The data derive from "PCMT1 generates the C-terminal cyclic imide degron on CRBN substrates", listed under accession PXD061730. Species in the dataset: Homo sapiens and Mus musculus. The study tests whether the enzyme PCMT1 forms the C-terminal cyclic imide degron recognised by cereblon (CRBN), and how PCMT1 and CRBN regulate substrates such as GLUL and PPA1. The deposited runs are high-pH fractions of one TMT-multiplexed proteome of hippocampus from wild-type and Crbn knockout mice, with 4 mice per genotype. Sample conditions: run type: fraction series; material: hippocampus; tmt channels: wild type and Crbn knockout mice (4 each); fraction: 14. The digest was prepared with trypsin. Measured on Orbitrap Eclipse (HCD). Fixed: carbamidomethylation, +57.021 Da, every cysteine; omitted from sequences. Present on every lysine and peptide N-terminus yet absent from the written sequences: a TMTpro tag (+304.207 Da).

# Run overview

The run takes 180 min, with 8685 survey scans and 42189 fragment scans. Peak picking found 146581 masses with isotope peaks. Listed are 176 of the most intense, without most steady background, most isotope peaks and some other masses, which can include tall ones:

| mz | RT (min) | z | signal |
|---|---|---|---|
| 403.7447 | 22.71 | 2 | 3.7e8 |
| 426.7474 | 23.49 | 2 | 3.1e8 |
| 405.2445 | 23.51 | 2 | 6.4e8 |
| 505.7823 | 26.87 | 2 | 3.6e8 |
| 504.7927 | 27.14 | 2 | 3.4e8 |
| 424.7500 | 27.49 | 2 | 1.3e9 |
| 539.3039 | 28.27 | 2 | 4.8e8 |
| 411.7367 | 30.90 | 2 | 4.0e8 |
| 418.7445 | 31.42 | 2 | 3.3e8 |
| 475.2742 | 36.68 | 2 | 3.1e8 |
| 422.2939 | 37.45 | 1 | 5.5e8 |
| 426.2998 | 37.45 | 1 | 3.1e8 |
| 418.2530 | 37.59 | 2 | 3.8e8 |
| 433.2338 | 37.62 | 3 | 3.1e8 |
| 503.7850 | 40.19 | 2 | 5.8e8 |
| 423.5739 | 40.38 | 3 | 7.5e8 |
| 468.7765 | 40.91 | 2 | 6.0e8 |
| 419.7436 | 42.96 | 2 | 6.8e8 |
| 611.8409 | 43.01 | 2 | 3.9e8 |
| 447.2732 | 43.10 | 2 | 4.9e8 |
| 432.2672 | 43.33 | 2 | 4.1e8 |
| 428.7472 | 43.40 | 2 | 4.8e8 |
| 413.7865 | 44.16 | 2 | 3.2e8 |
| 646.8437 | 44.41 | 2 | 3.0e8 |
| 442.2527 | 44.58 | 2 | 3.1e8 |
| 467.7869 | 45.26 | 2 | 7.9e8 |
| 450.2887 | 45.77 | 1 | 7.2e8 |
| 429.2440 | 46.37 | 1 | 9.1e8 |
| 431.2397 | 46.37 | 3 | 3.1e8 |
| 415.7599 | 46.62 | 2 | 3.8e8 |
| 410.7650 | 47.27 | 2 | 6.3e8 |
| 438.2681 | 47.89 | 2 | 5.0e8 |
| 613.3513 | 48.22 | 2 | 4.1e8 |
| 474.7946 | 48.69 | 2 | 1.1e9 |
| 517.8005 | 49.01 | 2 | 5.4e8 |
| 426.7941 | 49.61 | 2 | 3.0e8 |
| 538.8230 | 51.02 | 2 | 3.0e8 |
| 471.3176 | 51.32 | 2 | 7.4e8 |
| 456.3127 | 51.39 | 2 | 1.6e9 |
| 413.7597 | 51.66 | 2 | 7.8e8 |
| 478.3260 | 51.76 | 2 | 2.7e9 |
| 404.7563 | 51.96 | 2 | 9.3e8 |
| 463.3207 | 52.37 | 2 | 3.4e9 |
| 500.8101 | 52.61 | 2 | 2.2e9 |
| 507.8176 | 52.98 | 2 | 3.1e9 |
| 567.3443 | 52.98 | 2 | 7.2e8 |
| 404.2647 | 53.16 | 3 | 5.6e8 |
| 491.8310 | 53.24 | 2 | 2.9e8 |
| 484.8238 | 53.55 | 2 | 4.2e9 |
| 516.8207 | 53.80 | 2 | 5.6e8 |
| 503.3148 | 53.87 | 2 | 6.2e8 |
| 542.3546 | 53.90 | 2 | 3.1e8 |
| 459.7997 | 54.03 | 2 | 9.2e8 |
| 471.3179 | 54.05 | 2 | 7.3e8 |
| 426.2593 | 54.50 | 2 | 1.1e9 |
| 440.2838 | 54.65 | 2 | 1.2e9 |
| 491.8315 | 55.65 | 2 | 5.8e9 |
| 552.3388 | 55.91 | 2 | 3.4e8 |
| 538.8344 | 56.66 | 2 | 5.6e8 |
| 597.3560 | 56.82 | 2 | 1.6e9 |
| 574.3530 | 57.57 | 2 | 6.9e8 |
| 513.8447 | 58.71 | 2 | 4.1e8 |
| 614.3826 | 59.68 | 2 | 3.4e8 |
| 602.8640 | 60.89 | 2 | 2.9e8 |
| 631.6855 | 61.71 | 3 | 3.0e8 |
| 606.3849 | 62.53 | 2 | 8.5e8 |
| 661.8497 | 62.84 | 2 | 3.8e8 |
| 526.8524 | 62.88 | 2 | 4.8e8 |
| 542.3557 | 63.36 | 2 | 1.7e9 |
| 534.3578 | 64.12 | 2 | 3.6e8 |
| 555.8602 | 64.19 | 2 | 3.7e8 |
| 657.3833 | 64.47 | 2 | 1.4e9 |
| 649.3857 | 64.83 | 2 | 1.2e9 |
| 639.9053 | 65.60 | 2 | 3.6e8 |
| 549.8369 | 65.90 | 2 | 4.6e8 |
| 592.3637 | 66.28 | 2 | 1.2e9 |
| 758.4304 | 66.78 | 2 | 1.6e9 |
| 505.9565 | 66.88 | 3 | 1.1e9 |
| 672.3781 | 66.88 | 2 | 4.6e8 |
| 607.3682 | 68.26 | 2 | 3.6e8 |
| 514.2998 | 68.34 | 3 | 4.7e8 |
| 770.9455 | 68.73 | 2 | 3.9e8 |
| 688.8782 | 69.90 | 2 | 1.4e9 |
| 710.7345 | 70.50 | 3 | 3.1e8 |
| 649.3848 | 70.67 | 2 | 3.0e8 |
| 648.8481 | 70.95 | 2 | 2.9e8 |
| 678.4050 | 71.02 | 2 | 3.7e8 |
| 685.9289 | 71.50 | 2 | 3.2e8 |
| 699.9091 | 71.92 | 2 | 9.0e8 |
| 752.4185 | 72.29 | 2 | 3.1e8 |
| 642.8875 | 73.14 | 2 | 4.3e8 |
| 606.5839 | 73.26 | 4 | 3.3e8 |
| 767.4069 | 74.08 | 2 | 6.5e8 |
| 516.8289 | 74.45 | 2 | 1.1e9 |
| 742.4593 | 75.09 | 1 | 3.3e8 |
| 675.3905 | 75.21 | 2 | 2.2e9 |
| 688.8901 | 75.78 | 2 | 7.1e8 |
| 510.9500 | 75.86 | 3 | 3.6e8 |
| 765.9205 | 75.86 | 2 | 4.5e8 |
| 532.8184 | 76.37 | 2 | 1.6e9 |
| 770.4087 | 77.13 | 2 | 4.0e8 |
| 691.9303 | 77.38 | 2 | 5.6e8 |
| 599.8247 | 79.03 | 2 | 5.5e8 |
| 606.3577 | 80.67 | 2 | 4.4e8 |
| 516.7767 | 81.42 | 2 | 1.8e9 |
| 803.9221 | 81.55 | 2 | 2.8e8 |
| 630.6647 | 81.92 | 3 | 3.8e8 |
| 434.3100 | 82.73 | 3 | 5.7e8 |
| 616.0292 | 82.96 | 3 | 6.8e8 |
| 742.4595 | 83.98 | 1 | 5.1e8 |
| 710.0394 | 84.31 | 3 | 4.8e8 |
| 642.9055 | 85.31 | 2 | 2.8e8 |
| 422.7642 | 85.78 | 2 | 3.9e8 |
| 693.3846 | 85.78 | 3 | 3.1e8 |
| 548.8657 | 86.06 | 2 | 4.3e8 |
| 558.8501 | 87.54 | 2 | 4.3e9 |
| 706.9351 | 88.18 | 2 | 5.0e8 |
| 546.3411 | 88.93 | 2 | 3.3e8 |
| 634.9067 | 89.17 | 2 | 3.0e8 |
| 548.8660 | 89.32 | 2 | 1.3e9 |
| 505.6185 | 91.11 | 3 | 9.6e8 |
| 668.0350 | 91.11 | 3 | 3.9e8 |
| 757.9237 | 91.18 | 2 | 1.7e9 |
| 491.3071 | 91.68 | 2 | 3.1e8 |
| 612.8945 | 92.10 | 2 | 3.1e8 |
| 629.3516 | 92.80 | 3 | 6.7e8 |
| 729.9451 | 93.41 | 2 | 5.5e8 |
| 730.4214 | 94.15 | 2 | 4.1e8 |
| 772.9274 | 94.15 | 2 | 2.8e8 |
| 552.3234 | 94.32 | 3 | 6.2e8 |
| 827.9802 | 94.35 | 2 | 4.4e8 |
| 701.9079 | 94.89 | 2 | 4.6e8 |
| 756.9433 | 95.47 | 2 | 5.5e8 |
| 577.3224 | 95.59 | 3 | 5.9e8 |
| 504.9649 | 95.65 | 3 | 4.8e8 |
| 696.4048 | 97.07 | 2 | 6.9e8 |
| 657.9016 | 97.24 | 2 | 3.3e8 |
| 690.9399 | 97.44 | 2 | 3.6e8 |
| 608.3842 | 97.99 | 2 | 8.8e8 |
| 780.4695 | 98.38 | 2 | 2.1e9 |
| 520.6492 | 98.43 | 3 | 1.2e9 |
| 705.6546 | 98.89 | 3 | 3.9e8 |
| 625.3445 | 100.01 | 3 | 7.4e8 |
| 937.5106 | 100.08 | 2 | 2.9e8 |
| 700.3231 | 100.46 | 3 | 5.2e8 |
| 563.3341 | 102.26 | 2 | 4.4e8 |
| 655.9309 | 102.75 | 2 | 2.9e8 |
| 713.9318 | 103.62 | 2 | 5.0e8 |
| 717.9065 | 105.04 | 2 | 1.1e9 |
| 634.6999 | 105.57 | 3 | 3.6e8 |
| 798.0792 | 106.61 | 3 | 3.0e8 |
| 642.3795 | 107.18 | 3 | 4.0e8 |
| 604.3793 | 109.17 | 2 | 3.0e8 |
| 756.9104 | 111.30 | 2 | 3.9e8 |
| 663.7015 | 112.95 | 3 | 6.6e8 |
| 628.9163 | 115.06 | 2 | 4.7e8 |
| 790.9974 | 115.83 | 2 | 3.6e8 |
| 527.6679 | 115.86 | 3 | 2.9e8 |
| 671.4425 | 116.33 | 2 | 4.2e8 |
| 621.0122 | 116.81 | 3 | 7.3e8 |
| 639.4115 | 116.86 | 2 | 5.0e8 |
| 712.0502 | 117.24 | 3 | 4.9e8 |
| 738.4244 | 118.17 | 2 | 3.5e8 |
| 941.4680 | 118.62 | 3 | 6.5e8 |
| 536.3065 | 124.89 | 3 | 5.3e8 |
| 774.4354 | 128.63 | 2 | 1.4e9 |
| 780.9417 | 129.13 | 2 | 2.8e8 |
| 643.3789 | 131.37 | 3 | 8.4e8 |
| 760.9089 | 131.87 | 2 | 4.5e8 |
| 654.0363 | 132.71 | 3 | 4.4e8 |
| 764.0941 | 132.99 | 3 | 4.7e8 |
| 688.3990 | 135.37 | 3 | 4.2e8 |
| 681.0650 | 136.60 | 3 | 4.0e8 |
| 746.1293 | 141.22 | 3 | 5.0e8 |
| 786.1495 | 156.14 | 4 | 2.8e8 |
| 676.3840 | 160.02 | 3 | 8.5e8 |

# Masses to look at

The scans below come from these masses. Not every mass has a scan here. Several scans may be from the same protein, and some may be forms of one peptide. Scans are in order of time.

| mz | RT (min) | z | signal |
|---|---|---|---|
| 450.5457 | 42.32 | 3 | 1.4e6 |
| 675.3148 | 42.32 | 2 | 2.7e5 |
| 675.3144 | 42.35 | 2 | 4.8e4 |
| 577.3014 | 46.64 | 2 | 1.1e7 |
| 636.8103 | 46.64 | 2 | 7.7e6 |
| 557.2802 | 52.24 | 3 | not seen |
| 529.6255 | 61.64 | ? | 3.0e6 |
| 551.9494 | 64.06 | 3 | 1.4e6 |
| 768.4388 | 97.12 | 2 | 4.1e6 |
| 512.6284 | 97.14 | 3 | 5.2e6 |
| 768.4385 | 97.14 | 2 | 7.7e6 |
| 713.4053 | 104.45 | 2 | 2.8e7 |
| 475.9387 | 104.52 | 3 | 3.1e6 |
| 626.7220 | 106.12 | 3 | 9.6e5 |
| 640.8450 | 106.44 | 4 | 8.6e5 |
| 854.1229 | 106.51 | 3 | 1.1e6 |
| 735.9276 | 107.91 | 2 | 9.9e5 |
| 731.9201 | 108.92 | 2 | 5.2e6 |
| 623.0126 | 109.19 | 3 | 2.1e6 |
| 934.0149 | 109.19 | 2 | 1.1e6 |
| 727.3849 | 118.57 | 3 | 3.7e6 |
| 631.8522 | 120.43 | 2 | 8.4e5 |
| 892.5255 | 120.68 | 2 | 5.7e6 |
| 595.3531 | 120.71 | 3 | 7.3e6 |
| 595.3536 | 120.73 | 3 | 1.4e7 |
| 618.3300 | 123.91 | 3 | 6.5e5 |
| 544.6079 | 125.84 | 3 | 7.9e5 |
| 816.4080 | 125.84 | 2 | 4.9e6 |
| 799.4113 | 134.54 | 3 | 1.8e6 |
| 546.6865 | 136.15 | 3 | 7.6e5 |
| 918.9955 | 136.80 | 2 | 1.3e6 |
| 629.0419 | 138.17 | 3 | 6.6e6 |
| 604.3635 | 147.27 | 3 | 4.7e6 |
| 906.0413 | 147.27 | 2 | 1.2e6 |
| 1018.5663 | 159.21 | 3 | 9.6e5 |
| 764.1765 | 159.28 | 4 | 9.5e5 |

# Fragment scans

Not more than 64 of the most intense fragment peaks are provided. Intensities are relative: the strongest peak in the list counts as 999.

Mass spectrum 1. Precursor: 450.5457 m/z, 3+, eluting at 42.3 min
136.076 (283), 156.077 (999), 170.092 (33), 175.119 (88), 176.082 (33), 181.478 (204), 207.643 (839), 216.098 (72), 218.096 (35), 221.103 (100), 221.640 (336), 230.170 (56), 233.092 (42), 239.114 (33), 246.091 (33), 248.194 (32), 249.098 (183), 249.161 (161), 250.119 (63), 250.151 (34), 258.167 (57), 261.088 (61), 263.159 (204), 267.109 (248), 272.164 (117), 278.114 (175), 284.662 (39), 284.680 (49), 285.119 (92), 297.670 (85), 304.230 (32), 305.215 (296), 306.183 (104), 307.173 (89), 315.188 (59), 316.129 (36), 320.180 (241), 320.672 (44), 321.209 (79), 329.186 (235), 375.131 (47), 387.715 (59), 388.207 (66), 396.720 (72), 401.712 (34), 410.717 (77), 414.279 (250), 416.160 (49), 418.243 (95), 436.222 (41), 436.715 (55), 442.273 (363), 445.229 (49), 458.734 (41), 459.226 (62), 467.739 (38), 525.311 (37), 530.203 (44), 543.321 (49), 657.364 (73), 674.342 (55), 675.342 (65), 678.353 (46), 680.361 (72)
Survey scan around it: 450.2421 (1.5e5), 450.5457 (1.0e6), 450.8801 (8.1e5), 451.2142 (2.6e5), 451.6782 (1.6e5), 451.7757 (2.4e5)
Assigned peaks: y1 = 156.08, y2 = 285.12, y3 = 416.16, y4 = 530.20, b1 = 442.27, b1^2 = 221.64, b2 = 543.32, b2^2 = 272.16, b3 = 657.36, b3^2 = 329.19, b4^2 = 410.72, b5^2 = 467.74, y2-H2O = 267.11, b2-H2O = 525.31, b2-H2O^2 = 263.16, b3-H2O^2 = 320.18, b3-NH3^2 = 320.67, b4-H2O^2 = 401.71, b5-H2O^2 = 458.73, b5-NH3^2 = 459.23, a1 = 414.28, internal TN = 216.10, internal NM-CO = 218.10, internal NM = 246.09, internal NY-CO = 250.12, internal NY = 278.11, internal NME = 375.13, Imm-Y = 136.08, tag ion = 305.22
Candidate: HTNYNMEH
Posterior probability: 99%

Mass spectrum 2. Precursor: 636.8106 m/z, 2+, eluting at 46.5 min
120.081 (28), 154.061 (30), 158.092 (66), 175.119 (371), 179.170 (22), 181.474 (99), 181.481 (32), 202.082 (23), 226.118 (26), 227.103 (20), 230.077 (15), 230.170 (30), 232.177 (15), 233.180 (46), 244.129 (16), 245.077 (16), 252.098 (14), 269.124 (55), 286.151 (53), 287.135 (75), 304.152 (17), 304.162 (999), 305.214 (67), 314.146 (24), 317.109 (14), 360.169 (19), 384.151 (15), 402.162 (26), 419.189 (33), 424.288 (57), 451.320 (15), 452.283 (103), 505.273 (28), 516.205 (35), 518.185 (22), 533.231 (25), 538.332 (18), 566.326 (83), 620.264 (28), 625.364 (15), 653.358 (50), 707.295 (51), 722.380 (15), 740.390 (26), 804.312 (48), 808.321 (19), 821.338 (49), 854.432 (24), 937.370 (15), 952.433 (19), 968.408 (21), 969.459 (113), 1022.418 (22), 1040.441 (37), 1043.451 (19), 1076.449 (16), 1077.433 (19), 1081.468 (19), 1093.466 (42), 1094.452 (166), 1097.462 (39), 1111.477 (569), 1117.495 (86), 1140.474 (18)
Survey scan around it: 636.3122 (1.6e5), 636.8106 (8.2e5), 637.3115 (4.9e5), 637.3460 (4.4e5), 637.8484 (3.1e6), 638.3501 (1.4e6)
Assigned peaks: y1 = 175.12, y2 = 304.16, y3 = 419.19, y4 = 533.23, y5 = 620.26, y6 = 707.30, y7 = 821.34, b1 = 452.28, b2 = 566.33, b3 = 653.36, b4 = 740.39, b5 = 854.43, b6 = 969.46, y1-NH3 = 158.09, y2-H2O = 286.15, y2-NH3 = 287.14, y3-NH3 = 402.16, y4-NH3 = 516.21, y7-NH3 = 804.31, b4-H2O = 722.38, b6-NH3 = 952.43, b7-NH3 = 1081.47, a1 = 424.29, a2 = 538.33, a3 = 625.36, internal NS = 202.08, internal ND = 230.08, internal DE = 245.08, internal SND = 317.11, Imm-F = 120.08, tag ion = 305.21
Candidate: FNSSNDER
Posterior probability: 99%

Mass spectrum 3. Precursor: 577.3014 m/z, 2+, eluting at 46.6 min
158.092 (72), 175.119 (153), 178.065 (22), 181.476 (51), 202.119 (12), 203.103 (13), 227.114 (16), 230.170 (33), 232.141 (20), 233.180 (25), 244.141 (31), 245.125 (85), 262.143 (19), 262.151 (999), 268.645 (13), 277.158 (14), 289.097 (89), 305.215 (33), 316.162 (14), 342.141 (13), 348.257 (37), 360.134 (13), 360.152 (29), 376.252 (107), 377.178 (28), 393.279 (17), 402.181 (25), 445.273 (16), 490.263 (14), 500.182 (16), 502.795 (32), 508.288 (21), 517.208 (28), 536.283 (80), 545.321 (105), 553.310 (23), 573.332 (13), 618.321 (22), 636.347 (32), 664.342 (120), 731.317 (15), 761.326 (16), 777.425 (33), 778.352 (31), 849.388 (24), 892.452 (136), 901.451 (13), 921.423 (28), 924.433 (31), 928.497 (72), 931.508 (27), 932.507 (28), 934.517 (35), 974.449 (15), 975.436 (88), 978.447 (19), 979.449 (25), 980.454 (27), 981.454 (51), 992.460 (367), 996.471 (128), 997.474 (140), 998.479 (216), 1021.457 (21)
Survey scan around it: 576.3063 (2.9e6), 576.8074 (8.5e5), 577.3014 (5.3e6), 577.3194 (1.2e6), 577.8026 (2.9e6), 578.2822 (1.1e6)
Assigned peaks: y1 = 175.12, y2 = 262.15, y3 = 377.18, y4 = 490.26, y5 = 618.32, y6 = 778.35, b1 = 376.25, b2 = 536.28, b3 = 664.34, b4 = 777.43, b5 = 892.45, y1-NH3 = 158.09, y2-H2O = 244.14, y2-NH3 = 245.13, y3-NH3 = 360.15, y6-NH3 = 761.33, a1 = 348.26, a2 = 508.29, a3 = 636.35, internal CQ = 289.10, internal CQL = 402.18, internal CQLD = 517.21, tag ion = 305.22
Candidate: ACQLDSR
Posterior probability: 99%

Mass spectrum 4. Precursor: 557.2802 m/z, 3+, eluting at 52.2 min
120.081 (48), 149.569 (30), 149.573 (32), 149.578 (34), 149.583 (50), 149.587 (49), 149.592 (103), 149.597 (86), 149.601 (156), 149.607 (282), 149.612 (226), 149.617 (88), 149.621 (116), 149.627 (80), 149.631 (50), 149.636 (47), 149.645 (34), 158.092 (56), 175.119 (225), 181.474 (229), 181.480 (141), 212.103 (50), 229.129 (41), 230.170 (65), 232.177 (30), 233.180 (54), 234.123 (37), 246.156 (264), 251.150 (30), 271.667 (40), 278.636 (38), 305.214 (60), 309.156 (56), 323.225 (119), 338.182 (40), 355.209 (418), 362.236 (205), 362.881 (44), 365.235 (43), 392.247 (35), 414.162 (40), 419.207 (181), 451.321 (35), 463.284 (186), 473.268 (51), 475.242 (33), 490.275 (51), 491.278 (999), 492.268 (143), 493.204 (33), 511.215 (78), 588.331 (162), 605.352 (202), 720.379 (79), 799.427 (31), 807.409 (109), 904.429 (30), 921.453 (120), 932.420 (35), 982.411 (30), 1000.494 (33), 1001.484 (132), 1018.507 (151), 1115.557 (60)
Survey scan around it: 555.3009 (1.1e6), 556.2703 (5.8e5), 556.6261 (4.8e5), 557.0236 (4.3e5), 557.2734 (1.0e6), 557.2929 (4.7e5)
Assigned peaks: y1 = 175.12, y3 = 419.21, y4^2 = 278.64, b1 = 362.24, b2 = 491.28, b3 = 588.33, b5 = 799.43, b7 = 1001.48, y1-NH3 = 158.09, y3-CH4SO = 355.21, y4-CH4SO = 492.27, y5-CH4SO = 605.35, y6-CH4SO = 720.38, y7-CH4SO = 807.41, y8-CH4SO = 921.45, y9-CH4SO = 1018.51, y10-CH4SO = 1115.56, b2-H2O = 473.27, a2 = 463.28, internal PPN = 309.16, internal PNSD = 414.16, internal PPNSD = 511.22, tag ion = 305.21
Candidate: GEPPNSDLHPM(ox)R
Posterior probability: 99%

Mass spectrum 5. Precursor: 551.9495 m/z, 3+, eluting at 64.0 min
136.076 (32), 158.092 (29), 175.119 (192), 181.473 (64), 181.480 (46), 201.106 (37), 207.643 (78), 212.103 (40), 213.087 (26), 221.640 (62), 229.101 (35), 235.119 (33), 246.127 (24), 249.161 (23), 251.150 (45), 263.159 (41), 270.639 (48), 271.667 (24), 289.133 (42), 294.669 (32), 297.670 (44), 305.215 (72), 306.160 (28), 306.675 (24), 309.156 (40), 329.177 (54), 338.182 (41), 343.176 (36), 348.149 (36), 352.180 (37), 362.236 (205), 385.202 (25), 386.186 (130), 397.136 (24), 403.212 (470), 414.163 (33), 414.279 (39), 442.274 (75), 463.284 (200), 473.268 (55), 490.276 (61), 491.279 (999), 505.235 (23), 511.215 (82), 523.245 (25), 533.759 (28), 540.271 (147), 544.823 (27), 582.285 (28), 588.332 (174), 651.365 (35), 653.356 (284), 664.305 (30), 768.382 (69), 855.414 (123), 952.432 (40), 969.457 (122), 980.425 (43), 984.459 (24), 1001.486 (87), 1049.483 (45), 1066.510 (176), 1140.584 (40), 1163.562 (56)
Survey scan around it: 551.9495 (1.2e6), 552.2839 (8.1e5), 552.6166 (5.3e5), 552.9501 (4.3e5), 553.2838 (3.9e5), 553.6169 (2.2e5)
Compared with scan 4, the neutral mass is about 15.99 Da lighter. Shared peaks include that scan's b1, b2, b3, b7 and y1. Shifted by that mass, divided by the ion's charge: that scan's y3 to 403.21, y4^2 to 270.64.
Assigned peaks: y1 = 175.12, y2 = 306.16, y3 = 403.21, y4 = 540.27, y4^2 = 270.64, y5 = 653.36, y6 = 768.38, y7 = 855.41, y8 = 969.46, y9 = 1066.51, y9^2 = 533.76, y10 = 1163.56, y10^2 = 582.29, b1 = 362.24, b2 = 491.28, b3 = 588.33, b7 = 1001.49, y1-NH3 = 158.09, y2-NH3 = 289.13, y3-H2O = 385.20, y3-NH3 = 386.19, y4-NH3 = 523.25, y8-NH3 = 952.43, y9-NH3 = 1049.48, b2-H2O = 473.27, b7-NH3 = 984.46, a2 = 463.28, internal PM-CO = 201.11, internal PN = 212.10, internal PM = 229.10, internal HP = 235.12, internal LH = 251.15, internal PPN = 309.16, internal PNSD = 414.16, internal PPNSD = 511.22, internal PNSDLH = 664.31, tag ion = 305.22
Candidate: GEPPNSDLHPMR
Posterior probability: 99%

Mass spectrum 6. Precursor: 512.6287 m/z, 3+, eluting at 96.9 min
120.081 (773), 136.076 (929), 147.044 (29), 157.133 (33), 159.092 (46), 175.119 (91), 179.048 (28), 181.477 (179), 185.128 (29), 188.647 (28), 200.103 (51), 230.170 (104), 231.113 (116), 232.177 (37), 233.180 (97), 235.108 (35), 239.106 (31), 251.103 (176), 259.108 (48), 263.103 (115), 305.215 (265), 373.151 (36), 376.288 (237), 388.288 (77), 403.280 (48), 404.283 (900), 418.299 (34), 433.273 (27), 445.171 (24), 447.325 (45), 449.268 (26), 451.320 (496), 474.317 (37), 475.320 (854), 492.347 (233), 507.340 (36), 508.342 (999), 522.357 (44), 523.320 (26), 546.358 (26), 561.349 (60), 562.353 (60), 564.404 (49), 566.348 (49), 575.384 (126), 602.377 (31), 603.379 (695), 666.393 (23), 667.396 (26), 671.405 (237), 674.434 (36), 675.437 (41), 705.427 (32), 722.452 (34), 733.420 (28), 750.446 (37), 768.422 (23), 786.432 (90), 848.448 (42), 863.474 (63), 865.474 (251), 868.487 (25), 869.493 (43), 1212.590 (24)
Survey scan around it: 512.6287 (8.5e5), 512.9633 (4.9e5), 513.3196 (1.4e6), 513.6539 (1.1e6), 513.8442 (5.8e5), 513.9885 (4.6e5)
Assigned peaks: y1 = 451.32, y2 = 508.34, y3 = 671.41, y4 = 786.43, b1 = 404.28, b2 = 475.32, b3 = 603.38, b4 = 750.45, b5 = 865.47, y4-H2O = 768.42, b4-NH3 = 733.42, b5-NH3 = 848.45, a1 = 376.29, a2 = 447.33, a3 = 575.38, a4 = 722.45, internal AQ = 200.10, internal FD-CO = 235.11, internal FD = 263.10, Imm-F = 120.08, Imm-Y = 136.08, tag ion = 305.22
Candidate: VAQFDYGK
Posterior probability: 99%

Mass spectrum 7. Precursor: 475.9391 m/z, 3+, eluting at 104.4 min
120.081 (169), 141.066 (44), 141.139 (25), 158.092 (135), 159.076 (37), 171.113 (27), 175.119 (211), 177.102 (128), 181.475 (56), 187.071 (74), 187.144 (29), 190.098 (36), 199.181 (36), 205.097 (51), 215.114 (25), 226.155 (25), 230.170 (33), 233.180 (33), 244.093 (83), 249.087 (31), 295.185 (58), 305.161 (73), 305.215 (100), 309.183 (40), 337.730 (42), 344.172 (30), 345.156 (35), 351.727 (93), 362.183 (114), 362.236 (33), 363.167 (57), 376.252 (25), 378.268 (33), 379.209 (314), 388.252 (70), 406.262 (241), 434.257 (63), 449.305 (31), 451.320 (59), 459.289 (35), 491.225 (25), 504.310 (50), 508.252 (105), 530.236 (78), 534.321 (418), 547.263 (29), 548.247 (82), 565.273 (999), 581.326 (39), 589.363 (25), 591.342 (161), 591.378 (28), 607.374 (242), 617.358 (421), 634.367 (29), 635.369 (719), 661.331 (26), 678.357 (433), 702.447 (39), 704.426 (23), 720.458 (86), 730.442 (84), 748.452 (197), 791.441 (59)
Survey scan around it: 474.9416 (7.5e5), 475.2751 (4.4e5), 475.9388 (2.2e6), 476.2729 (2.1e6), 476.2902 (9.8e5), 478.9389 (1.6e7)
Assigned peaks: y1 = 175.12, y3 = 379.21, y4 = 508.25, y5 = 565.27, y6 = 678.36, y7 = 791.44, b1 = 406.26, b3 = 534.32, b4 = 635.37, b5 = 748.45, y1-NH3 = 158.09, y2-NH3 = 305.16, y3-NH3 = 362.18, y4-NH3 = 491.23, y5-H2O = 547.26, y5-NH3 = 548.25, y6-NH3 = 661.33, b2-H2O = 459.29, b4-H2O = 617.36, b5-H2O = 730.44, a1 = 378.27, a2 = 449.31, a4 = 607.37, a5 = 720.46, internal GT-H2O = 141.07, internal GT = 159.08, internal LG = 171.11, internal GF-CO = 177.10, internal GE = 187.07, internal GF = 205.10, internal GEG = 244.09, Imm-F = 120.08, tag ion = 305.22
Candidate: TAGTLLGEGFR
Posterior probability: 99%

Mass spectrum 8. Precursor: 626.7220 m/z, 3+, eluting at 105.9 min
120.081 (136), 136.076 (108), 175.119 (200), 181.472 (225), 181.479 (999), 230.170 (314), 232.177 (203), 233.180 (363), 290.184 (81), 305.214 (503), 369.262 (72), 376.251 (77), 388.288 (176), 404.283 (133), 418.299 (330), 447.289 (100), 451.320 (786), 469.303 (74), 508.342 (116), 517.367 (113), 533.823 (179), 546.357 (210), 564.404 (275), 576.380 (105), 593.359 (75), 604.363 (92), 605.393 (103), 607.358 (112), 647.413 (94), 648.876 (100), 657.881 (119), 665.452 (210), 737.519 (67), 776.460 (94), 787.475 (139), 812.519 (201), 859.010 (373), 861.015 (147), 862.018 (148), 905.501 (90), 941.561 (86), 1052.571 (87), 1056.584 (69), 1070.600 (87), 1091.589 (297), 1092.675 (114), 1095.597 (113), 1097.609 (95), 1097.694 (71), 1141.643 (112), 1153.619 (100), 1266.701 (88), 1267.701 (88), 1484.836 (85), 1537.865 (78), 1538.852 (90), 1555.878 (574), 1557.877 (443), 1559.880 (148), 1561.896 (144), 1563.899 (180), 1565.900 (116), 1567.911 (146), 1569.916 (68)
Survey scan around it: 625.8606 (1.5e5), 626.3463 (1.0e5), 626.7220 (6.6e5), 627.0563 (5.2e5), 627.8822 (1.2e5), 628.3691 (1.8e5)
Assigned peaks: y1 = 451.32, y2 = 564.40, y3 = 665.45, y4 = 812.52, y5 = 941.56, y6 = 1070.60, y7 = 1141.64, b1 = 737.52, b1^2 = 369.26, b3^2 = 469.30, b4^2 = 533.82, b5^2 = 607.36, b6^2 = 657.88, b6-H2O^2 = 648.88, Imm-F = 120.08, tag ion = 305.21
Candidate: KAEEFTLK
Posterior probability: 99%

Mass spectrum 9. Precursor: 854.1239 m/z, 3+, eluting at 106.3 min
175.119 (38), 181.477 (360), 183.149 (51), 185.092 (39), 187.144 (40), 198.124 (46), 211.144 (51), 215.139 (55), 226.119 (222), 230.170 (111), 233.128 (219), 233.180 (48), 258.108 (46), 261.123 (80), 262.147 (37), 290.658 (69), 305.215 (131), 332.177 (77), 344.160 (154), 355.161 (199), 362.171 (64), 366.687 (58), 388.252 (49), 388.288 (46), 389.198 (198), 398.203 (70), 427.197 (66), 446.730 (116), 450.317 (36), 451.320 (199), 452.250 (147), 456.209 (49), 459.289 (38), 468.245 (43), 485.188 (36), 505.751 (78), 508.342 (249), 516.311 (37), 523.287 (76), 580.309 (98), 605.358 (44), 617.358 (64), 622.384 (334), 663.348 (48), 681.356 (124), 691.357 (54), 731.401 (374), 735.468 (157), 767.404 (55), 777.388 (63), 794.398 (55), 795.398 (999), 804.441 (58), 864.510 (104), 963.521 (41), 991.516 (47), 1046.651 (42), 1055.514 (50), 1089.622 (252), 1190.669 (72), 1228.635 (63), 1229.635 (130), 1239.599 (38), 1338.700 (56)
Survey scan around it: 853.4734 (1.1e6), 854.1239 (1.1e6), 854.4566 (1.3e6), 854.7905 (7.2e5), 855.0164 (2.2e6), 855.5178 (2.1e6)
Assigned peaks: y1 = 451.32, y2 = 508.34, y3 = 622.38, y4 = 735.47, y5 = 864.51, y7 = 1089.62, y8 = 1190.67, b1 = 452.25, b2 = 523.29, b3 = 580.31, b4 = 681.36, b5 = 795.40, b7 = 1055.51, y3-NH3 = 605.36, b2-CH4SO = 459.29, b3-CH4SO = 516.31, b4-CH4SO = 617.36, b4-H2O = 663.35, b5-CH4SO = 731.40, b5-H2O = 777.39, b7-CH4SO = 991.52, b9-H2O = 1239.60, a5 = 767.40, internal TI-CO = 187.14, internal PQ-CO = 198.12, internal TI = 215.14, internal PQ = 226.12, internal PY-CO = 233.13, internal QE = 258.11, internal PY = 261.12, internal PYT-H2O = 344.16, internal PQE = 355.16, internal PYT = 362.17, internal TPQE = 456.21, internal PQEI = 468.25, tag ion = 305.22
Candidate: M(ox)AGTNPYTTITPQEINGK
Posterior probability: 99%

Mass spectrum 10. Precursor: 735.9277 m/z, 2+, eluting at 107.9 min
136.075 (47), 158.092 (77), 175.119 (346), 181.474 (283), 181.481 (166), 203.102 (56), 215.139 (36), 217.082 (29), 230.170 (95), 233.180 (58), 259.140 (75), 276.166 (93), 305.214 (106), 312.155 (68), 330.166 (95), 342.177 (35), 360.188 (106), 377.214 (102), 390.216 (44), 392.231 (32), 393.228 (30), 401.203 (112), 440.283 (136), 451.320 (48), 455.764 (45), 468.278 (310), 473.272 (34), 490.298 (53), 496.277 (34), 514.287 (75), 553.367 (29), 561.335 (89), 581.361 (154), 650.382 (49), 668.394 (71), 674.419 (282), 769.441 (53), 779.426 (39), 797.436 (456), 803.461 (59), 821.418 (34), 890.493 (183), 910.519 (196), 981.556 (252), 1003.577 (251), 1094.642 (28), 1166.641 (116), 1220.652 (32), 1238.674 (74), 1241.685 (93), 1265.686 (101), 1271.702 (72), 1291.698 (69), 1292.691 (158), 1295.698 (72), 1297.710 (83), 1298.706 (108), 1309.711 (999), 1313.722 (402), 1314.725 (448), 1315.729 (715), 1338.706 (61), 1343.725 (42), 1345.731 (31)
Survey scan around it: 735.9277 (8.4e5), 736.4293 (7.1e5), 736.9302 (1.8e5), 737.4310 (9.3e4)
Assigned peaks: y1 = 175.12, y2 = 276.17, y3 = 377.21, y4 = 490.30, y5 = 561.34, y6 = 674.42, y7 = 803.46, y8 = 890.49, y9 = 1003.58, b1 = 468.28, b2 = 581.36, b3 = 668.39, b4 = 797.44, b5 = 910.52, b6 = 981.56, b7 = 1094.64, y1-NH3 = 158.09, y2-NH3 = 259.14, y3-NH3 = 360.19, y4-NH3 = 473.27, y7-H2O^2 = 393.23, b3-H2O = 650.38, b4-H2O = 779.43, a1 = 440.28, a2 = 553.37, a4 = 769.44, internal TT = 203.10, internal IT = 215.14, internal SE = 217.08, internal ISE-H2O = 312.16, internal ISE = 330.17, internal SEIA = 401.20, Imm-Y = 136.08, tag ion = 305.21
Candidate: YISEIAITTR
Posterior probability: 50%
Not ruled out: YISELAITTR (prob. 50%)
Leucine and isoleucine cannot be told apart here.

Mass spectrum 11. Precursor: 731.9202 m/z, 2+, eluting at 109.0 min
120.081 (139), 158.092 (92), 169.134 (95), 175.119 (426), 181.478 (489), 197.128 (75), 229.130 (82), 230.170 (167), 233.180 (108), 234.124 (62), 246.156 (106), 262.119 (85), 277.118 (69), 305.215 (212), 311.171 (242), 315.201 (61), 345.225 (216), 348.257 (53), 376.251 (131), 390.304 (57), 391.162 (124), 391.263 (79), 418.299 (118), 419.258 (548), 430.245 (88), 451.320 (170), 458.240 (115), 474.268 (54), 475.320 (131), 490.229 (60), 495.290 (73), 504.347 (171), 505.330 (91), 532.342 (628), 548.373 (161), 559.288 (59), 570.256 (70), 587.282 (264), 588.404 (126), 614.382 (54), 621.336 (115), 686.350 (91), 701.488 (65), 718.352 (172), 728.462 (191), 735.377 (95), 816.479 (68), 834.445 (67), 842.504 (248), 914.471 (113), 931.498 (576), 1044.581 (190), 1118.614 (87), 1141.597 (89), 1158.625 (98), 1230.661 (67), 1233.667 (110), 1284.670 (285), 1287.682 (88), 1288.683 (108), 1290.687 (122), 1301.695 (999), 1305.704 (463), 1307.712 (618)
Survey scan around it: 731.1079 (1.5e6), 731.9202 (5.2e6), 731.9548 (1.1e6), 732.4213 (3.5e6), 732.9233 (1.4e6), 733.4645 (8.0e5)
Assigned peaks: y1 = 175.12, y2 = 246.16, y3 = 345.23, y4 = 474.27, y5 = 621.34, y5^2 = 311.17, y6 = 735.38, y7 = 834.45, y8 = 931.50, y9 = 1044.58, b1 = 419.26, b2 = 532.34, b4 = 728.46, b5 = 842.50, b7 = 1118.61, y1-NH3 = 158.09, y2-NH3 = 229.13, y6-NH3 = 718.35, y8-NH3 = 914.47, a1 = 391.26, a2 = 504.35, internal PV-CO = 169.13, internal PV = 197.13, internal NF-CO = 234.12, internal NF = 262.12, internal FE = 277.12, internal NFE = 391.16, internal PVNF = 458.24, internal VNFE = 490.23, internal PVNFE = 587.28, internal PVNFEV = 686.35, Imm-F = 120.08, tag ion = 305.22
Candidate: NLPVNFEVAR
Posterior probability: 99%

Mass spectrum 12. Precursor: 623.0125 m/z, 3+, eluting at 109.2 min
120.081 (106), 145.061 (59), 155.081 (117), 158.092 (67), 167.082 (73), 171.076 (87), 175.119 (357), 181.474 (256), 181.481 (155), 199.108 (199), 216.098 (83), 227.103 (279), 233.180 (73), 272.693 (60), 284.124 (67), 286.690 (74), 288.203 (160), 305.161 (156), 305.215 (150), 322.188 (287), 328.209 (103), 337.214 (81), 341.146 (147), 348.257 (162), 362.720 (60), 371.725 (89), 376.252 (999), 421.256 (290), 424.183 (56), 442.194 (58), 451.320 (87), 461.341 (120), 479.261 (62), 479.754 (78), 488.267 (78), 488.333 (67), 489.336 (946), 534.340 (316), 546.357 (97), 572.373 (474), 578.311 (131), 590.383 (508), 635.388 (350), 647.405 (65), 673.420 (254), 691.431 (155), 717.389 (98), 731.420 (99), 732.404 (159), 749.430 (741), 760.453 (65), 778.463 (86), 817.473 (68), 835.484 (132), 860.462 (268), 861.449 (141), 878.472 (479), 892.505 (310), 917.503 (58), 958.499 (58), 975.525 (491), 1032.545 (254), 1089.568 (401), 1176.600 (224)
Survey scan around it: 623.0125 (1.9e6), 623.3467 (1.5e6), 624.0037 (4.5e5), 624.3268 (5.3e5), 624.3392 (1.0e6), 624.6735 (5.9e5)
Assigned peaks: y1 = 175.12, y2 = 322.19, y3 = 421.26, y4 = 534.34, y5 = 635.39, y6 = 749.43, y7 = 878.47, y8 = 975.53, y8^2 = 488.27, y9 = 1032.55, y10 = 1089.57, y11 = 1176.60, b1 = 376.25, b2 = 489.34, b3 = 590.38, b4 = 691.43, b5 = 778.46, b6 = 835.48, b7 = 892.51, y1-NH3 = 158.09, y2-NH3 = 305.16, y6-H2O = 731.42, y6-NH3 = 732.40, y7-H2O = 860.46, y7-NH3 = 861.45, y8-NH3 = 958.50, y8-H2O^2 = 479.26, y8-NH3^2 = 479.75, b3-H2O = 572.37, b4-H2O = 673.42, b5-H2O = 760.45, b6-H2O = 817.47, a1 = 348.26, a2 = 461.34, internal SG = 145.06, internal GP = 155.08, internal PE-CO = 199.11, internal NT = 216.10, internal PE = 227.10, internal GPE = 284.12, internal PEN = 341.15, internal PENT = 442.19, Imm-F = 120.08, tag ion = 305.22
Candidate: ALTTSGGPENTLVFR
Posterior probability: 99%

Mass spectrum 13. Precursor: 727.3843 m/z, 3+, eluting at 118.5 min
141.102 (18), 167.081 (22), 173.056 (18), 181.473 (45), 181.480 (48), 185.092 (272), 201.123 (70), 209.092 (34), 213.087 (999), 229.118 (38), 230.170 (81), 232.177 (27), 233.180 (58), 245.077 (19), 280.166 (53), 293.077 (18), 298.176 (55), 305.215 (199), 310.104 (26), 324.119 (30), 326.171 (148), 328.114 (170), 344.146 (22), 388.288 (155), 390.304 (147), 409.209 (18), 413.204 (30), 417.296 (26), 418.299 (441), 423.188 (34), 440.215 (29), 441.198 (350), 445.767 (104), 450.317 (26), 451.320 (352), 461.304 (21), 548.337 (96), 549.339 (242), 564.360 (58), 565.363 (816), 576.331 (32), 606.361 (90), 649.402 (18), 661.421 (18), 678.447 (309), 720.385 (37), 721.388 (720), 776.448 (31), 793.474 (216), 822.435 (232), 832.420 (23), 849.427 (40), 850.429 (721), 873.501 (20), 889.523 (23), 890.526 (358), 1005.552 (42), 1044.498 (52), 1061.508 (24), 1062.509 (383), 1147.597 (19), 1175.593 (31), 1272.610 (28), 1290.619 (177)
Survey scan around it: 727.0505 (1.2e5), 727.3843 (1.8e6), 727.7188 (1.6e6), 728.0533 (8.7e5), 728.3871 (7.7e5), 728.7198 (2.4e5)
Assigned peaks: y1 = 451.32, y2 = 565.36, y3 = 678.45, y4 = 793.47, y5 = 890.53, y5^2 = 445.77, y6 = 1005.55, b1 = 418.30, b2 = 549.34, b3 = 606.36, b4 = 721.39, b5 = 850.43, b7 = 1062.51, b8 = 1175.59, b9 = 1290.62, y2-NH3 = 548.34, y3-NH3 = 661.42, y4-NH3 = 776.45, y5-NH3 = 873.50, b5-H2O = 832.42, b7-H2O = 1044.50, b9-H2O = 1272.61, a1 = 390.30, a5 = 822.44, a8 = 1147.60, internal GD = 173.06, internal PD-CO = 185.09, internal DL-CO = 201.12, internal PD = 213.09, internal DL = 229.12, internal DE = 245.08, internal PDL = 326.17, internal DPD = 328.11, internal DLD = 344.15, internal PDIN = 440.22, internal PDLD = 441.20, tag ion = 305.22
Candidate: LMGDEPDLDPDINK
Posterior probability: 99%

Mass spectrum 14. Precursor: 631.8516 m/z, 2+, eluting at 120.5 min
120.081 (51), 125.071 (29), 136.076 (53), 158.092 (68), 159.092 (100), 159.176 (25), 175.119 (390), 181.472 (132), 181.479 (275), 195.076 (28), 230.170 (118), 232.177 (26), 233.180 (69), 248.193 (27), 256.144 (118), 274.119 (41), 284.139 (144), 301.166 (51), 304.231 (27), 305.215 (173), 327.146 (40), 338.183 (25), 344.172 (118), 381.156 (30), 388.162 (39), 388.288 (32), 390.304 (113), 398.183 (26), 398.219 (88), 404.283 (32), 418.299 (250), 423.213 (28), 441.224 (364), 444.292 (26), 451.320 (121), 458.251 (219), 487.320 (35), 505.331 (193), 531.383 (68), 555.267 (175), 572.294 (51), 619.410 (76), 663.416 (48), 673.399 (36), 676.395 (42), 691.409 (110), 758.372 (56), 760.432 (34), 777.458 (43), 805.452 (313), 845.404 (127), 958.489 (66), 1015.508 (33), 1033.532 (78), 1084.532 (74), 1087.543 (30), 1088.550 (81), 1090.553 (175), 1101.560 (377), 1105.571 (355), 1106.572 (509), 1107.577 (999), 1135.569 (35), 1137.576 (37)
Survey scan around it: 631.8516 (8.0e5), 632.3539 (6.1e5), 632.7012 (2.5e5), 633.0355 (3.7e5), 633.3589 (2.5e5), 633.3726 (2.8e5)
Assigned peaks: y1 = 175.12, y3 = 458.25, y4 = 572.29, y5 = 758.37, y6 = 845.40, b1 = 418.30, b2 = 505.33, b3 = 691.41, b4 = 805.45, y1-NH3 = 158.09, y2-NH3 = 344.17, y3-NH3 = 441.22, y4-NH3 = 555.27, b2-H2O = 487.32, b3-H2O = 673.40, a1 = 390.30, a3 = 663.42, a4 = 777.46, internal SWN = 388.16, internal WNP = 398.18, Imm-W = 159.09, tag ion = 305.22
Candidate: ISWNPWR
Posterior probability: 99%

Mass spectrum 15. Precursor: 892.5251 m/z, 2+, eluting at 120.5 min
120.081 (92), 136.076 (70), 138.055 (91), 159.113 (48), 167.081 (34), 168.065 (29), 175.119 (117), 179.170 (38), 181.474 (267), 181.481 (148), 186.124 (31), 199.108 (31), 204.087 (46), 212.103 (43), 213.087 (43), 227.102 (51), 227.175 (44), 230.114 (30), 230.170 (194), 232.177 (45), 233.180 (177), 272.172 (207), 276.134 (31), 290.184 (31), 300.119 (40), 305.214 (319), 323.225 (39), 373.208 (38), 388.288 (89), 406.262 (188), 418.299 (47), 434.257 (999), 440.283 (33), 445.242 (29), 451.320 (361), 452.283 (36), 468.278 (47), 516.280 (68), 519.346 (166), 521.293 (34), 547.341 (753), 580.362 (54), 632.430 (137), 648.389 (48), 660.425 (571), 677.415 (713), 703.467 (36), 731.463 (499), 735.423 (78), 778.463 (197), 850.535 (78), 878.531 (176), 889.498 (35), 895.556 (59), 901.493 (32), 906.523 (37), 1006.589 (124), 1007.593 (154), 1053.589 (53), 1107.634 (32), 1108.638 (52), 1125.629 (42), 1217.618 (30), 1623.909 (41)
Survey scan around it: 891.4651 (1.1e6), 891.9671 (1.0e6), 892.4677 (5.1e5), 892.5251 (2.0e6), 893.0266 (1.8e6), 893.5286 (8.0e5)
Assigned peaks: y1 = 451.32, y2 = 580.36, y3 = 677.42, y4 = 778.46, y5 = 906.52, y6 = 1053.59, b1 = 434.26, b2 = 547.34, b3 = 660.43, b4 = 731.46, b5 = 878.53, b6 = 1006.59, b7 = 1107.63, y5-NH3 = 889.50, a1 = 406.26, a2 = 519.35, a3 = 632.43, a4 = 703.47, a5 = 850.54, internal TP = 199.11, internal QT-H2O = 212.10, internal PE = 227.10, internal LL = 227.18, internal QT = 230.11, internal FQ = 276.13, Imm-F = 120.08, tag ion = 305.21, b6 13C = 1007.59
Candidate: ELLAFQTPEK
Posterior probability: 99%

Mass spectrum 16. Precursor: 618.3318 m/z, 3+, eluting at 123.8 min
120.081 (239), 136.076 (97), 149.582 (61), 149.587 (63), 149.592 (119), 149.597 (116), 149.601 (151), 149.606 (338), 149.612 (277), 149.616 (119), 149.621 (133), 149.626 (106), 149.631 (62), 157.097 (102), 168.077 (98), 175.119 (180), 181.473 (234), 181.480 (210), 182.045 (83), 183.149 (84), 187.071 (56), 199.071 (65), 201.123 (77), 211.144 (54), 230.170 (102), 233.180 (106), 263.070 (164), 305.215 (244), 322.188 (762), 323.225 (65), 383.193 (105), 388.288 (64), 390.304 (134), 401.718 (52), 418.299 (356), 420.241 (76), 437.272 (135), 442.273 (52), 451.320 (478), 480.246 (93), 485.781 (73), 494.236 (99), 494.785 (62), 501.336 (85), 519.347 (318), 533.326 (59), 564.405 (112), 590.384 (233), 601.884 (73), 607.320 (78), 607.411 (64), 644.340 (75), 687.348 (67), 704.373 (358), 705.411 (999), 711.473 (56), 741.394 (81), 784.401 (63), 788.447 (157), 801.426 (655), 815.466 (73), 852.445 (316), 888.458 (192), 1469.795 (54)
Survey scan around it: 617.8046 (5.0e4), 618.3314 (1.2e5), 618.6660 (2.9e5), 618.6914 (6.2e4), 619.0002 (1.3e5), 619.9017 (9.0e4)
Assigned peaks: y1 = 175.12, y2 = 322.19, y4 = 494.24, y5 = 607.32, y6 = 704.37, y7 = 801.43, y8 = 888.46, b1 = 418.30, b2 = 519.35, b3 = 590.38, b4 = 705.41, b5 = 852.45, y6-NH3 = 687.35, y7-NH3 = 784.40, b2-H2O = 501.34, b5-CH4SO = 788.45, a1 = 390.30, internal PL-CO = 183.15, internal AD = 187.07, internal IS = 201.12, internal PL = 211.14, internal DM(ox) = 263.07, internal PLGD = 383.19, internal PPLGD = 480.25, Imm-F = 120.08, tag ion = 305.22
Candidate: LTADM(ox)ISPPLGDFR
Posterior probability: 99%

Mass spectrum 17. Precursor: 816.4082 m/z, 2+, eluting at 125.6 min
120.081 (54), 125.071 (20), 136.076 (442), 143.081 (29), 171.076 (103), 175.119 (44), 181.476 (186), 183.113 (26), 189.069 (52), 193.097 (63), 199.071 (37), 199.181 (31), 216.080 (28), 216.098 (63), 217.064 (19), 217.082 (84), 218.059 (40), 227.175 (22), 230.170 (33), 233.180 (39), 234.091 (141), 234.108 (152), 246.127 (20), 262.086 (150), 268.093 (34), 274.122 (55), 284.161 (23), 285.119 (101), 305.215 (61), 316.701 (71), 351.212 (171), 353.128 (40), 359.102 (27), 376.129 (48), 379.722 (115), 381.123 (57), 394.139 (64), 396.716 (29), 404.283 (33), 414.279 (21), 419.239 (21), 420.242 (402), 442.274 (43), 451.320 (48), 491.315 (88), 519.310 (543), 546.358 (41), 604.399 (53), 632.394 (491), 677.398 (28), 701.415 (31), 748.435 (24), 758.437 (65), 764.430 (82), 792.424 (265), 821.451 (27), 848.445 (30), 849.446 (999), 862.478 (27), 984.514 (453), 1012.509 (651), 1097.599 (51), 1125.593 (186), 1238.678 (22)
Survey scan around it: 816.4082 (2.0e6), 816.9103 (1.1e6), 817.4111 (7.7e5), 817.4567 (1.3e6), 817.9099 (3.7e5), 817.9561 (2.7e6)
Assigned peaks: y2 = 234.11, y3 = 394.14, b1 = 420.24, b2 = 519.31, b3 = 632.39, b4 = 792.42, b5 = 849.45, b6 = 1012.51, b7 = 1125.59, b8 = 1238.68, y2-H2O = 216.10, y2-NH3 = 217.08, y3-H2O = 376.13, a2 = 491.32, a3 = 604.40, a4 = 764.43, a5 = 821.45, a6 = 984.51, a7 = 1097.60, internal LL-CO = 199.18, internal CG = 218.06, internal LL = 227.18, internal CT-CO = 234.09, internal LC-CO = 246.13, internal CT = 262.09, internal LC = 274.12, internal CGY = 381.12, Imm-Y = 136.08, tag ion = 305.22
Candidate: DVLCGYLLCTN
Posterior probability: 99%

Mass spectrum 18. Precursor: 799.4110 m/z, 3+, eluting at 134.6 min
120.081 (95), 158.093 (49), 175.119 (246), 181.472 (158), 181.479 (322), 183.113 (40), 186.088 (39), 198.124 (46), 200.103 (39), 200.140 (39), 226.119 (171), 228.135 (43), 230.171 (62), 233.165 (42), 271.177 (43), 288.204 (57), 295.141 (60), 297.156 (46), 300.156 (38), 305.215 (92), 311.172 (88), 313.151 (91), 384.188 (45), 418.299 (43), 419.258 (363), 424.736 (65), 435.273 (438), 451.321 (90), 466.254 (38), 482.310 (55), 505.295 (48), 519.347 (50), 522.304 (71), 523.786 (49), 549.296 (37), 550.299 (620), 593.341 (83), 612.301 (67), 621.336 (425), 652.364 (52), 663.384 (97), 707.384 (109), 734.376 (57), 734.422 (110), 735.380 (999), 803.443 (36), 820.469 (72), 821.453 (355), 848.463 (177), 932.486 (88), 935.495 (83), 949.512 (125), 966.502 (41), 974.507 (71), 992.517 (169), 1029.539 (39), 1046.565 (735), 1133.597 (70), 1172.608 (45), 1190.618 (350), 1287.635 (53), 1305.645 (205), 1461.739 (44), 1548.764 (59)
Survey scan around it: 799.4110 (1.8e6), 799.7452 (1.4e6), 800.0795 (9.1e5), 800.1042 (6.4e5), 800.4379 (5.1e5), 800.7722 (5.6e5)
Assigned peaks: y1 = 175.12, y2 = 288.20, y3 = 435.27, y5 = 663.38, y6 = 734.42, y7 = 821.45, y8 = 949.51, y9 = 1046.57, y9^2 = 523.79, y10 = 1133.60, y11 = 1190.62, y12 = 1305.65, y14 = 1461.74, y15 = 1548.76, b1 = 419.26, b2 = 550.30, b3 = 621.34, b4 = 735.38, b5 = 848.46, b6 = 935.50, b7 = 992.52, y1-NH3 = 158.09, y2-NH3 = 271.18, y7-H2O = 803.44, y8-NH3 = 932.49, y8-H2O^2 = 466.25, y9-NH3 = 1029.54, y11-H2O = 1172.61, y12-H2O = 1287.64, b7-H2O = 974.51, a2 = 522.30, a3 = 593.34, a4 = 707.38, a5 = 820.47, internal AN = 186.09, internal PQ-CO = 198.12, internal NL-CO = 200.14, internal PQ = 226.12, internal NL = 228.14, internal SPQ-H2O = 295.14, internal ALD = 300.16, internal SPQ = 313.15, internal PQSA = 384.19, internal PQSALD = 612.30, Imm-F = 120.08, tag ion = 305.22
Candidate: NMANLSGVN(deam)GSPQSALDFIR
Posterior probability: 99%

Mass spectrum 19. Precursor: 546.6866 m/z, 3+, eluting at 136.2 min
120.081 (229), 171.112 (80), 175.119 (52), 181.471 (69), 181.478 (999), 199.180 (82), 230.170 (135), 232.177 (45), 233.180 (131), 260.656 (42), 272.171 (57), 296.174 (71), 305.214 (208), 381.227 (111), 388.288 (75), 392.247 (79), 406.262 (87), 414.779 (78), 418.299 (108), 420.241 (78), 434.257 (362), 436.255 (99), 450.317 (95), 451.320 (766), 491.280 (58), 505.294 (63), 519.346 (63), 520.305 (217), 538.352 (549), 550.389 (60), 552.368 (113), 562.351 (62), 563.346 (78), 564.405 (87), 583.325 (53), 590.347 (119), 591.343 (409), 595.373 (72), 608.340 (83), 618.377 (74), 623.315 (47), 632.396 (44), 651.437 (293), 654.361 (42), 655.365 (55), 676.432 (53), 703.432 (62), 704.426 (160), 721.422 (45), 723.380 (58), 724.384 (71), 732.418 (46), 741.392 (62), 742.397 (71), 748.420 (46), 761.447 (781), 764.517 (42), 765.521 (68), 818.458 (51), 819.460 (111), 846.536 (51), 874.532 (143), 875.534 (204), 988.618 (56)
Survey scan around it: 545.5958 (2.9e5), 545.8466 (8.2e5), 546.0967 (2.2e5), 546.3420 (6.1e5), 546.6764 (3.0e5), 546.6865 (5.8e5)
Assigned peaks: y1 = 451.32, y2 = 538.35, y3 = 651.44, y4 = 764.52, b1 = 392.25, b2 = 520.31, b3 = 591.34, b4 = 704.43, b5 = 761.45, b6 = 874.53, a3 = 563.35, a4 = 676.43, a6 = 846.54, tag ion = 305.21
Candidate: SQALGILLSK
Posterior probability: 99%

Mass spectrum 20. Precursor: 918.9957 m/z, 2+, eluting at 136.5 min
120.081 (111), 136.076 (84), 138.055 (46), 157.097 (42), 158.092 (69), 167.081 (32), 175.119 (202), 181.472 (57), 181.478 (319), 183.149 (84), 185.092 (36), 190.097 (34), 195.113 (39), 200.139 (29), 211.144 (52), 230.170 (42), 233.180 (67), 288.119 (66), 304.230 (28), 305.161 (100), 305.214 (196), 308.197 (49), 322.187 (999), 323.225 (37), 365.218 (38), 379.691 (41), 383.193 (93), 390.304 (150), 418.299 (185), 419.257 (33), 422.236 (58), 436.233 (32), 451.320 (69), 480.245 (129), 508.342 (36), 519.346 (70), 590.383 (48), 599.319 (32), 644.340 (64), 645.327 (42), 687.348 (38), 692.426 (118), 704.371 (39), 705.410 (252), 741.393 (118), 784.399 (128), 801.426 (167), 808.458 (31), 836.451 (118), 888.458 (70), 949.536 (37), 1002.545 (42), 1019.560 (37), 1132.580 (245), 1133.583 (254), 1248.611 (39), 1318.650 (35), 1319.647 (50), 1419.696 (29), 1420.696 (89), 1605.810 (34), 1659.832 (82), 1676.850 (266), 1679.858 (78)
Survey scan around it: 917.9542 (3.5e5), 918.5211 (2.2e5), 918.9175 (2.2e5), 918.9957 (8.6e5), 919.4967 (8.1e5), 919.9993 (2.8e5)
Against scan 16, this peptide measures about 16.00 Da lighter. Recurring here: that scan's b2, b3, b4, y1, y2, y6, y7 and y8. Moved by the same mass: scan 16's b5 to 836.45.
Assigned peaks: y1 = 175.12, y2 = 322.19, y6 = 704.37, y7 = 801.43, y8 = 888.46, y10 = 1132.58, y12 = 1318.65, y13 = 1419.70, b1 = 418.30, b2 = 519.35, b3 = 590.38, b4 = 705.41, b5 = 836.45, b6 = 949.54, y1-NH3 = 158.09, y2-NH3 = 305.16, y6-NH3 = 687.35, y7-NH3 = 784.40, a1 = 390.30, a5 = 808.46, internal SP-CO = 157.10, internal SP-H2O = 167.08, internal PL-CO = 183.15, internal SP = 185.09, internal PP = 195.11, internal PL = 211.14, internal TAD = 288.12, internal PPL = 308.20, internal PPLG = 365.22, internal PLGD = 383.19, internal PPLGD = 480.25, Imm-F = 120.08, tag ion = 305.21, y10 13C = 1133.58, y12 13C = 1319.65
Candidate: LTADMISPPLGDFR
Posterior probability: 99%

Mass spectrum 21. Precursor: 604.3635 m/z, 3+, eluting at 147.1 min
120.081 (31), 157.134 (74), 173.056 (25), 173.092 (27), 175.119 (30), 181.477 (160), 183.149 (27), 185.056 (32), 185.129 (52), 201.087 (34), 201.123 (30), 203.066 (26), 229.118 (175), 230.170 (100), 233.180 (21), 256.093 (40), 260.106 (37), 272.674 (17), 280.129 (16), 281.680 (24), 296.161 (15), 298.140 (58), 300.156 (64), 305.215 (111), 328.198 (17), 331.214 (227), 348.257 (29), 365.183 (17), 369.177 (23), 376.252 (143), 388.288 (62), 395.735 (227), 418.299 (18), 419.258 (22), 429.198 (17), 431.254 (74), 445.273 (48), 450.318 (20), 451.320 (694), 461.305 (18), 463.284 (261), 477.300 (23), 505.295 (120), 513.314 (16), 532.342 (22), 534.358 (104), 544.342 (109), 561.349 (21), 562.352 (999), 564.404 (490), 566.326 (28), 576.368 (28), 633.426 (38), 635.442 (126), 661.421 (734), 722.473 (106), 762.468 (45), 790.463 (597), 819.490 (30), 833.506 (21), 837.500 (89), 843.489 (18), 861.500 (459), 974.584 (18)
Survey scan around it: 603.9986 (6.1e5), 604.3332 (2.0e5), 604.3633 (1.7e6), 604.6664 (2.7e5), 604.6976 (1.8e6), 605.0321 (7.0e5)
Assigned peaks: y1 = 451.32, y2 = 564.40, y3 = 635.44, y4 = 722.47, y5 = 837.50, y5^2 = 419.26, b1 = 376.25, b2 = 463.28, b3 = 562.35, b4 = 661.42, b5 = 790.46, b6 = 861.50, b7 = 974.58, y5-H2O = 819.49, b2-H2O = 445.27, b3-H2O = 544.34, b6-H2O = 843.49, a1 = 348.26, a3 = 534.36, a4 = 633.43, a5 = 762.47, a6 = 833.51, internal AL-CO = 157.13, internal EA-CO = 173.09, internal DS-H2O = 185.06, internal AL = 185.13, internal EA = 201.09, internal VE-CO = 201.12, internal DS = 203.07, internal VE = 229.12, internal VEA = 300.16, internal EALD = 429.20, tag ion = 305.22
Candidate: ASVVEALDSALK
Posterior probability: 99%

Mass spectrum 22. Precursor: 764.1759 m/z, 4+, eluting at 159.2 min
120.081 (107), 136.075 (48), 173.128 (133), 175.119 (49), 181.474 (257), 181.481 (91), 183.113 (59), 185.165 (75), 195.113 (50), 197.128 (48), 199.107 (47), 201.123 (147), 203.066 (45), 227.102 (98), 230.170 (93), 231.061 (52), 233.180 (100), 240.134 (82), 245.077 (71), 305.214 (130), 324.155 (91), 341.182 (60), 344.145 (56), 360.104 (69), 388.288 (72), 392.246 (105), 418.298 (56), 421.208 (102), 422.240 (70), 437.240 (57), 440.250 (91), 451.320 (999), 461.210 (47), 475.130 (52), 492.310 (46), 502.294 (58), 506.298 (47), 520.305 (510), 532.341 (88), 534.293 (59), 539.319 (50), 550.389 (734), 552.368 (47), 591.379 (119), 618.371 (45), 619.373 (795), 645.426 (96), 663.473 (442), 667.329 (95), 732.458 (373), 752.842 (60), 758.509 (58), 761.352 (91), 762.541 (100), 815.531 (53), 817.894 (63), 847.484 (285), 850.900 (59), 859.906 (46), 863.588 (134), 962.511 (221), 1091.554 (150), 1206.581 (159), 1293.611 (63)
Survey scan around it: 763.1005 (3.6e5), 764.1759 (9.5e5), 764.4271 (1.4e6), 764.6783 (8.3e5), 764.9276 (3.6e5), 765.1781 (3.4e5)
Assigned peaks: y1 = 451.32, y2 = 550.39, y3 = 663.47, y4 = 762.54, y5 = 863.59, b1 = 392.25, b2 = 520.31, b3 = 619.37, b4 = 732.46, b5 = 847.48, b6 = 962.51, b7 = 1091.55, b8 = 1206.58, b9 = 1293.61, b2-H2O = 502.29, a2 = 492.31, a3 = 591.38, internal TV-CO = 173.13, internal TV-H2O = 183.11, internal TV = 201.12, internal DS = 203.07, internal DD = 231.06, internal DE = 245.08, internal LDD = 344.15, internal DDE = 360.10, internal DDED = 475.13, tag ion = 305.21
Candidate: SQVLDDEDSNNITVGSLVTVLVK
Posterior probability: 99%

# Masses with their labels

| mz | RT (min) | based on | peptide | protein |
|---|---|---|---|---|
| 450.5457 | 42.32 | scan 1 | HTNYNMEH | Actn1 |
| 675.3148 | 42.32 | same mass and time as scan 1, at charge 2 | HTNYNMEH | Actn1 |
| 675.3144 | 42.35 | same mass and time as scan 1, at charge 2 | HTNYNMEH | Actn1 |
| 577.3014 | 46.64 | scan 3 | ACQLDSR | Fbxo3 |
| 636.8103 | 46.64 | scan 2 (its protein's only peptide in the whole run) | FNSSNDER | TRPM3 (or a close relative) (rests on one peptide) |
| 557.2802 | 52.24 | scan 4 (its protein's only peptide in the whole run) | GEPPNSDLHPM(ox)R | Stk25 (rests on one peptide) |
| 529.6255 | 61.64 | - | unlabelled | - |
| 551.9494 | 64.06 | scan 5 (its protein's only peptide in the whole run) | GEPPNSDLHPMR | Stk25 (rests on one peptide) |
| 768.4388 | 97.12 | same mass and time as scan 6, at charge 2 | VAQFDYGK | Atad3a |
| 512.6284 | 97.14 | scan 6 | VAQFDYGK | Atad3a |
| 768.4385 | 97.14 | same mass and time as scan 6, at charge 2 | VAQFDYGK | Atad3a |
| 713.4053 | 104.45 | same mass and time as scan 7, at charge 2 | TAGTLLGEGFR | Atad3a |
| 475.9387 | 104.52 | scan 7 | TAGTLLGEGFR | Atad3a |
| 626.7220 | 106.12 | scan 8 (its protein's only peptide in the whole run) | KAEEFTLK | Ube2l6 (rests on one peptide) |
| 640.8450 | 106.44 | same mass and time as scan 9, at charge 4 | M(ox)AGTNPYTTITPQEINGK | Actn1 |
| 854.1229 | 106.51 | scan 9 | M(ox)AGTNPYTTITPQEINGK | Actn1 |
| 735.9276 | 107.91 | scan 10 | YISEIAITTR (I or L uncertain) | Usp9x |
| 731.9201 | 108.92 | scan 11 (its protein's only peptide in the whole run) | NLPVNFEVAR | Stau1 (rests on one peptide) |
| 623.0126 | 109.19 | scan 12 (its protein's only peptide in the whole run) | ALTTSGGPENTLVFR | Kank2 (rests on one peptide) |
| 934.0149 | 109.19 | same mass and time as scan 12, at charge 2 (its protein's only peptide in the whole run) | ALTTSGGPENTLVFR | Kank2 (rests on one peptide) |
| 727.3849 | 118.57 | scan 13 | LMGDEPDLDPDINK | Usp9x (or a close relative) |
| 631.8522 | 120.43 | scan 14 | ISWNPWR | Prrt3 |
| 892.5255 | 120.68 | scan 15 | ELLAFQTPEK | Usp9x |
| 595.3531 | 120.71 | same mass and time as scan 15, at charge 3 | ELLAFQTPEK | Usp9x |
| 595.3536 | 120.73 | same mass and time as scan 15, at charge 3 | ELLAFQTPEK | Usp9x |
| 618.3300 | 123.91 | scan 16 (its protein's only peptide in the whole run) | LTADM(ox)ISPPLGDFR | Cdc42ep1 (rests on one peptide) |
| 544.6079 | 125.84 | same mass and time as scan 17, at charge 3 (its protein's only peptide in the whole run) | DVLCGYLLCTN | Adam22 (rests on one peptide) |
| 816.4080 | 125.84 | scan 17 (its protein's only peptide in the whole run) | DVLCGYLLCTN | Adam22 (rests on one peptide) |
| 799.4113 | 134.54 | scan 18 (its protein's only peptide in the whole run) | NMANLSGVN(deam)GSPQSALDFIR | Grin2b (rests on one peptide) |
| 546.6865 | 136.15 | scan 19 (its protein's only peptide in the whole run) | SQALGILLSK | Ccdc141 (rests on one peptide) |
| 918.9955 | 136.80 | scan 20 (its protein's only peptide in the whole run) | LTADMISPPLGDFR | Cdc42ep1 (rests on one peptide) |
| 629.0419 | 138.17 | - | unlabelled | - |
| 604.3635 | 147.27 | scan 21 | ASVVEALDSALK | Sorbs2 |
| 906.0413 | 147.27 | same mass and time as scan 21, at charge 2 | ASVVEALDSALK | Sorbs2 |
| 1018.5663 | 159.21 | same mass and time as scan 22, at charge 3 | SQVLDDEDSNNITVGSLVTVLVK | Sec63 |
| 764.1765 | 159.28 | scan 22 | SQVLDDEDSNNITVGSLVTVLVK | Sec63 |

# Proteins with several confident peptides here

- Scans 1 and 9: 2 peptides of Alpha-actinin-1 (Actn1, Q7TPR4). These scans cover residues 586-603 and 705-712 of its 892 residues.
- Scans 6 and 7: 2 peptides of ATPase family AAA domain-containing protein 3A (Atad3a, Q925I1). These scans cover residues 227-237 and 505-512 of its 591 residues.
- Scans 10, 13 and 15: 3 peptides of Ubiquitin carboxyl-terminal hydrolase 9X (Usp9x, P70398). These scans cover residues 704-717, 1436-1445 and 1968-1977 of its 2559 residues. 1 of the peptides could also come from a close relative.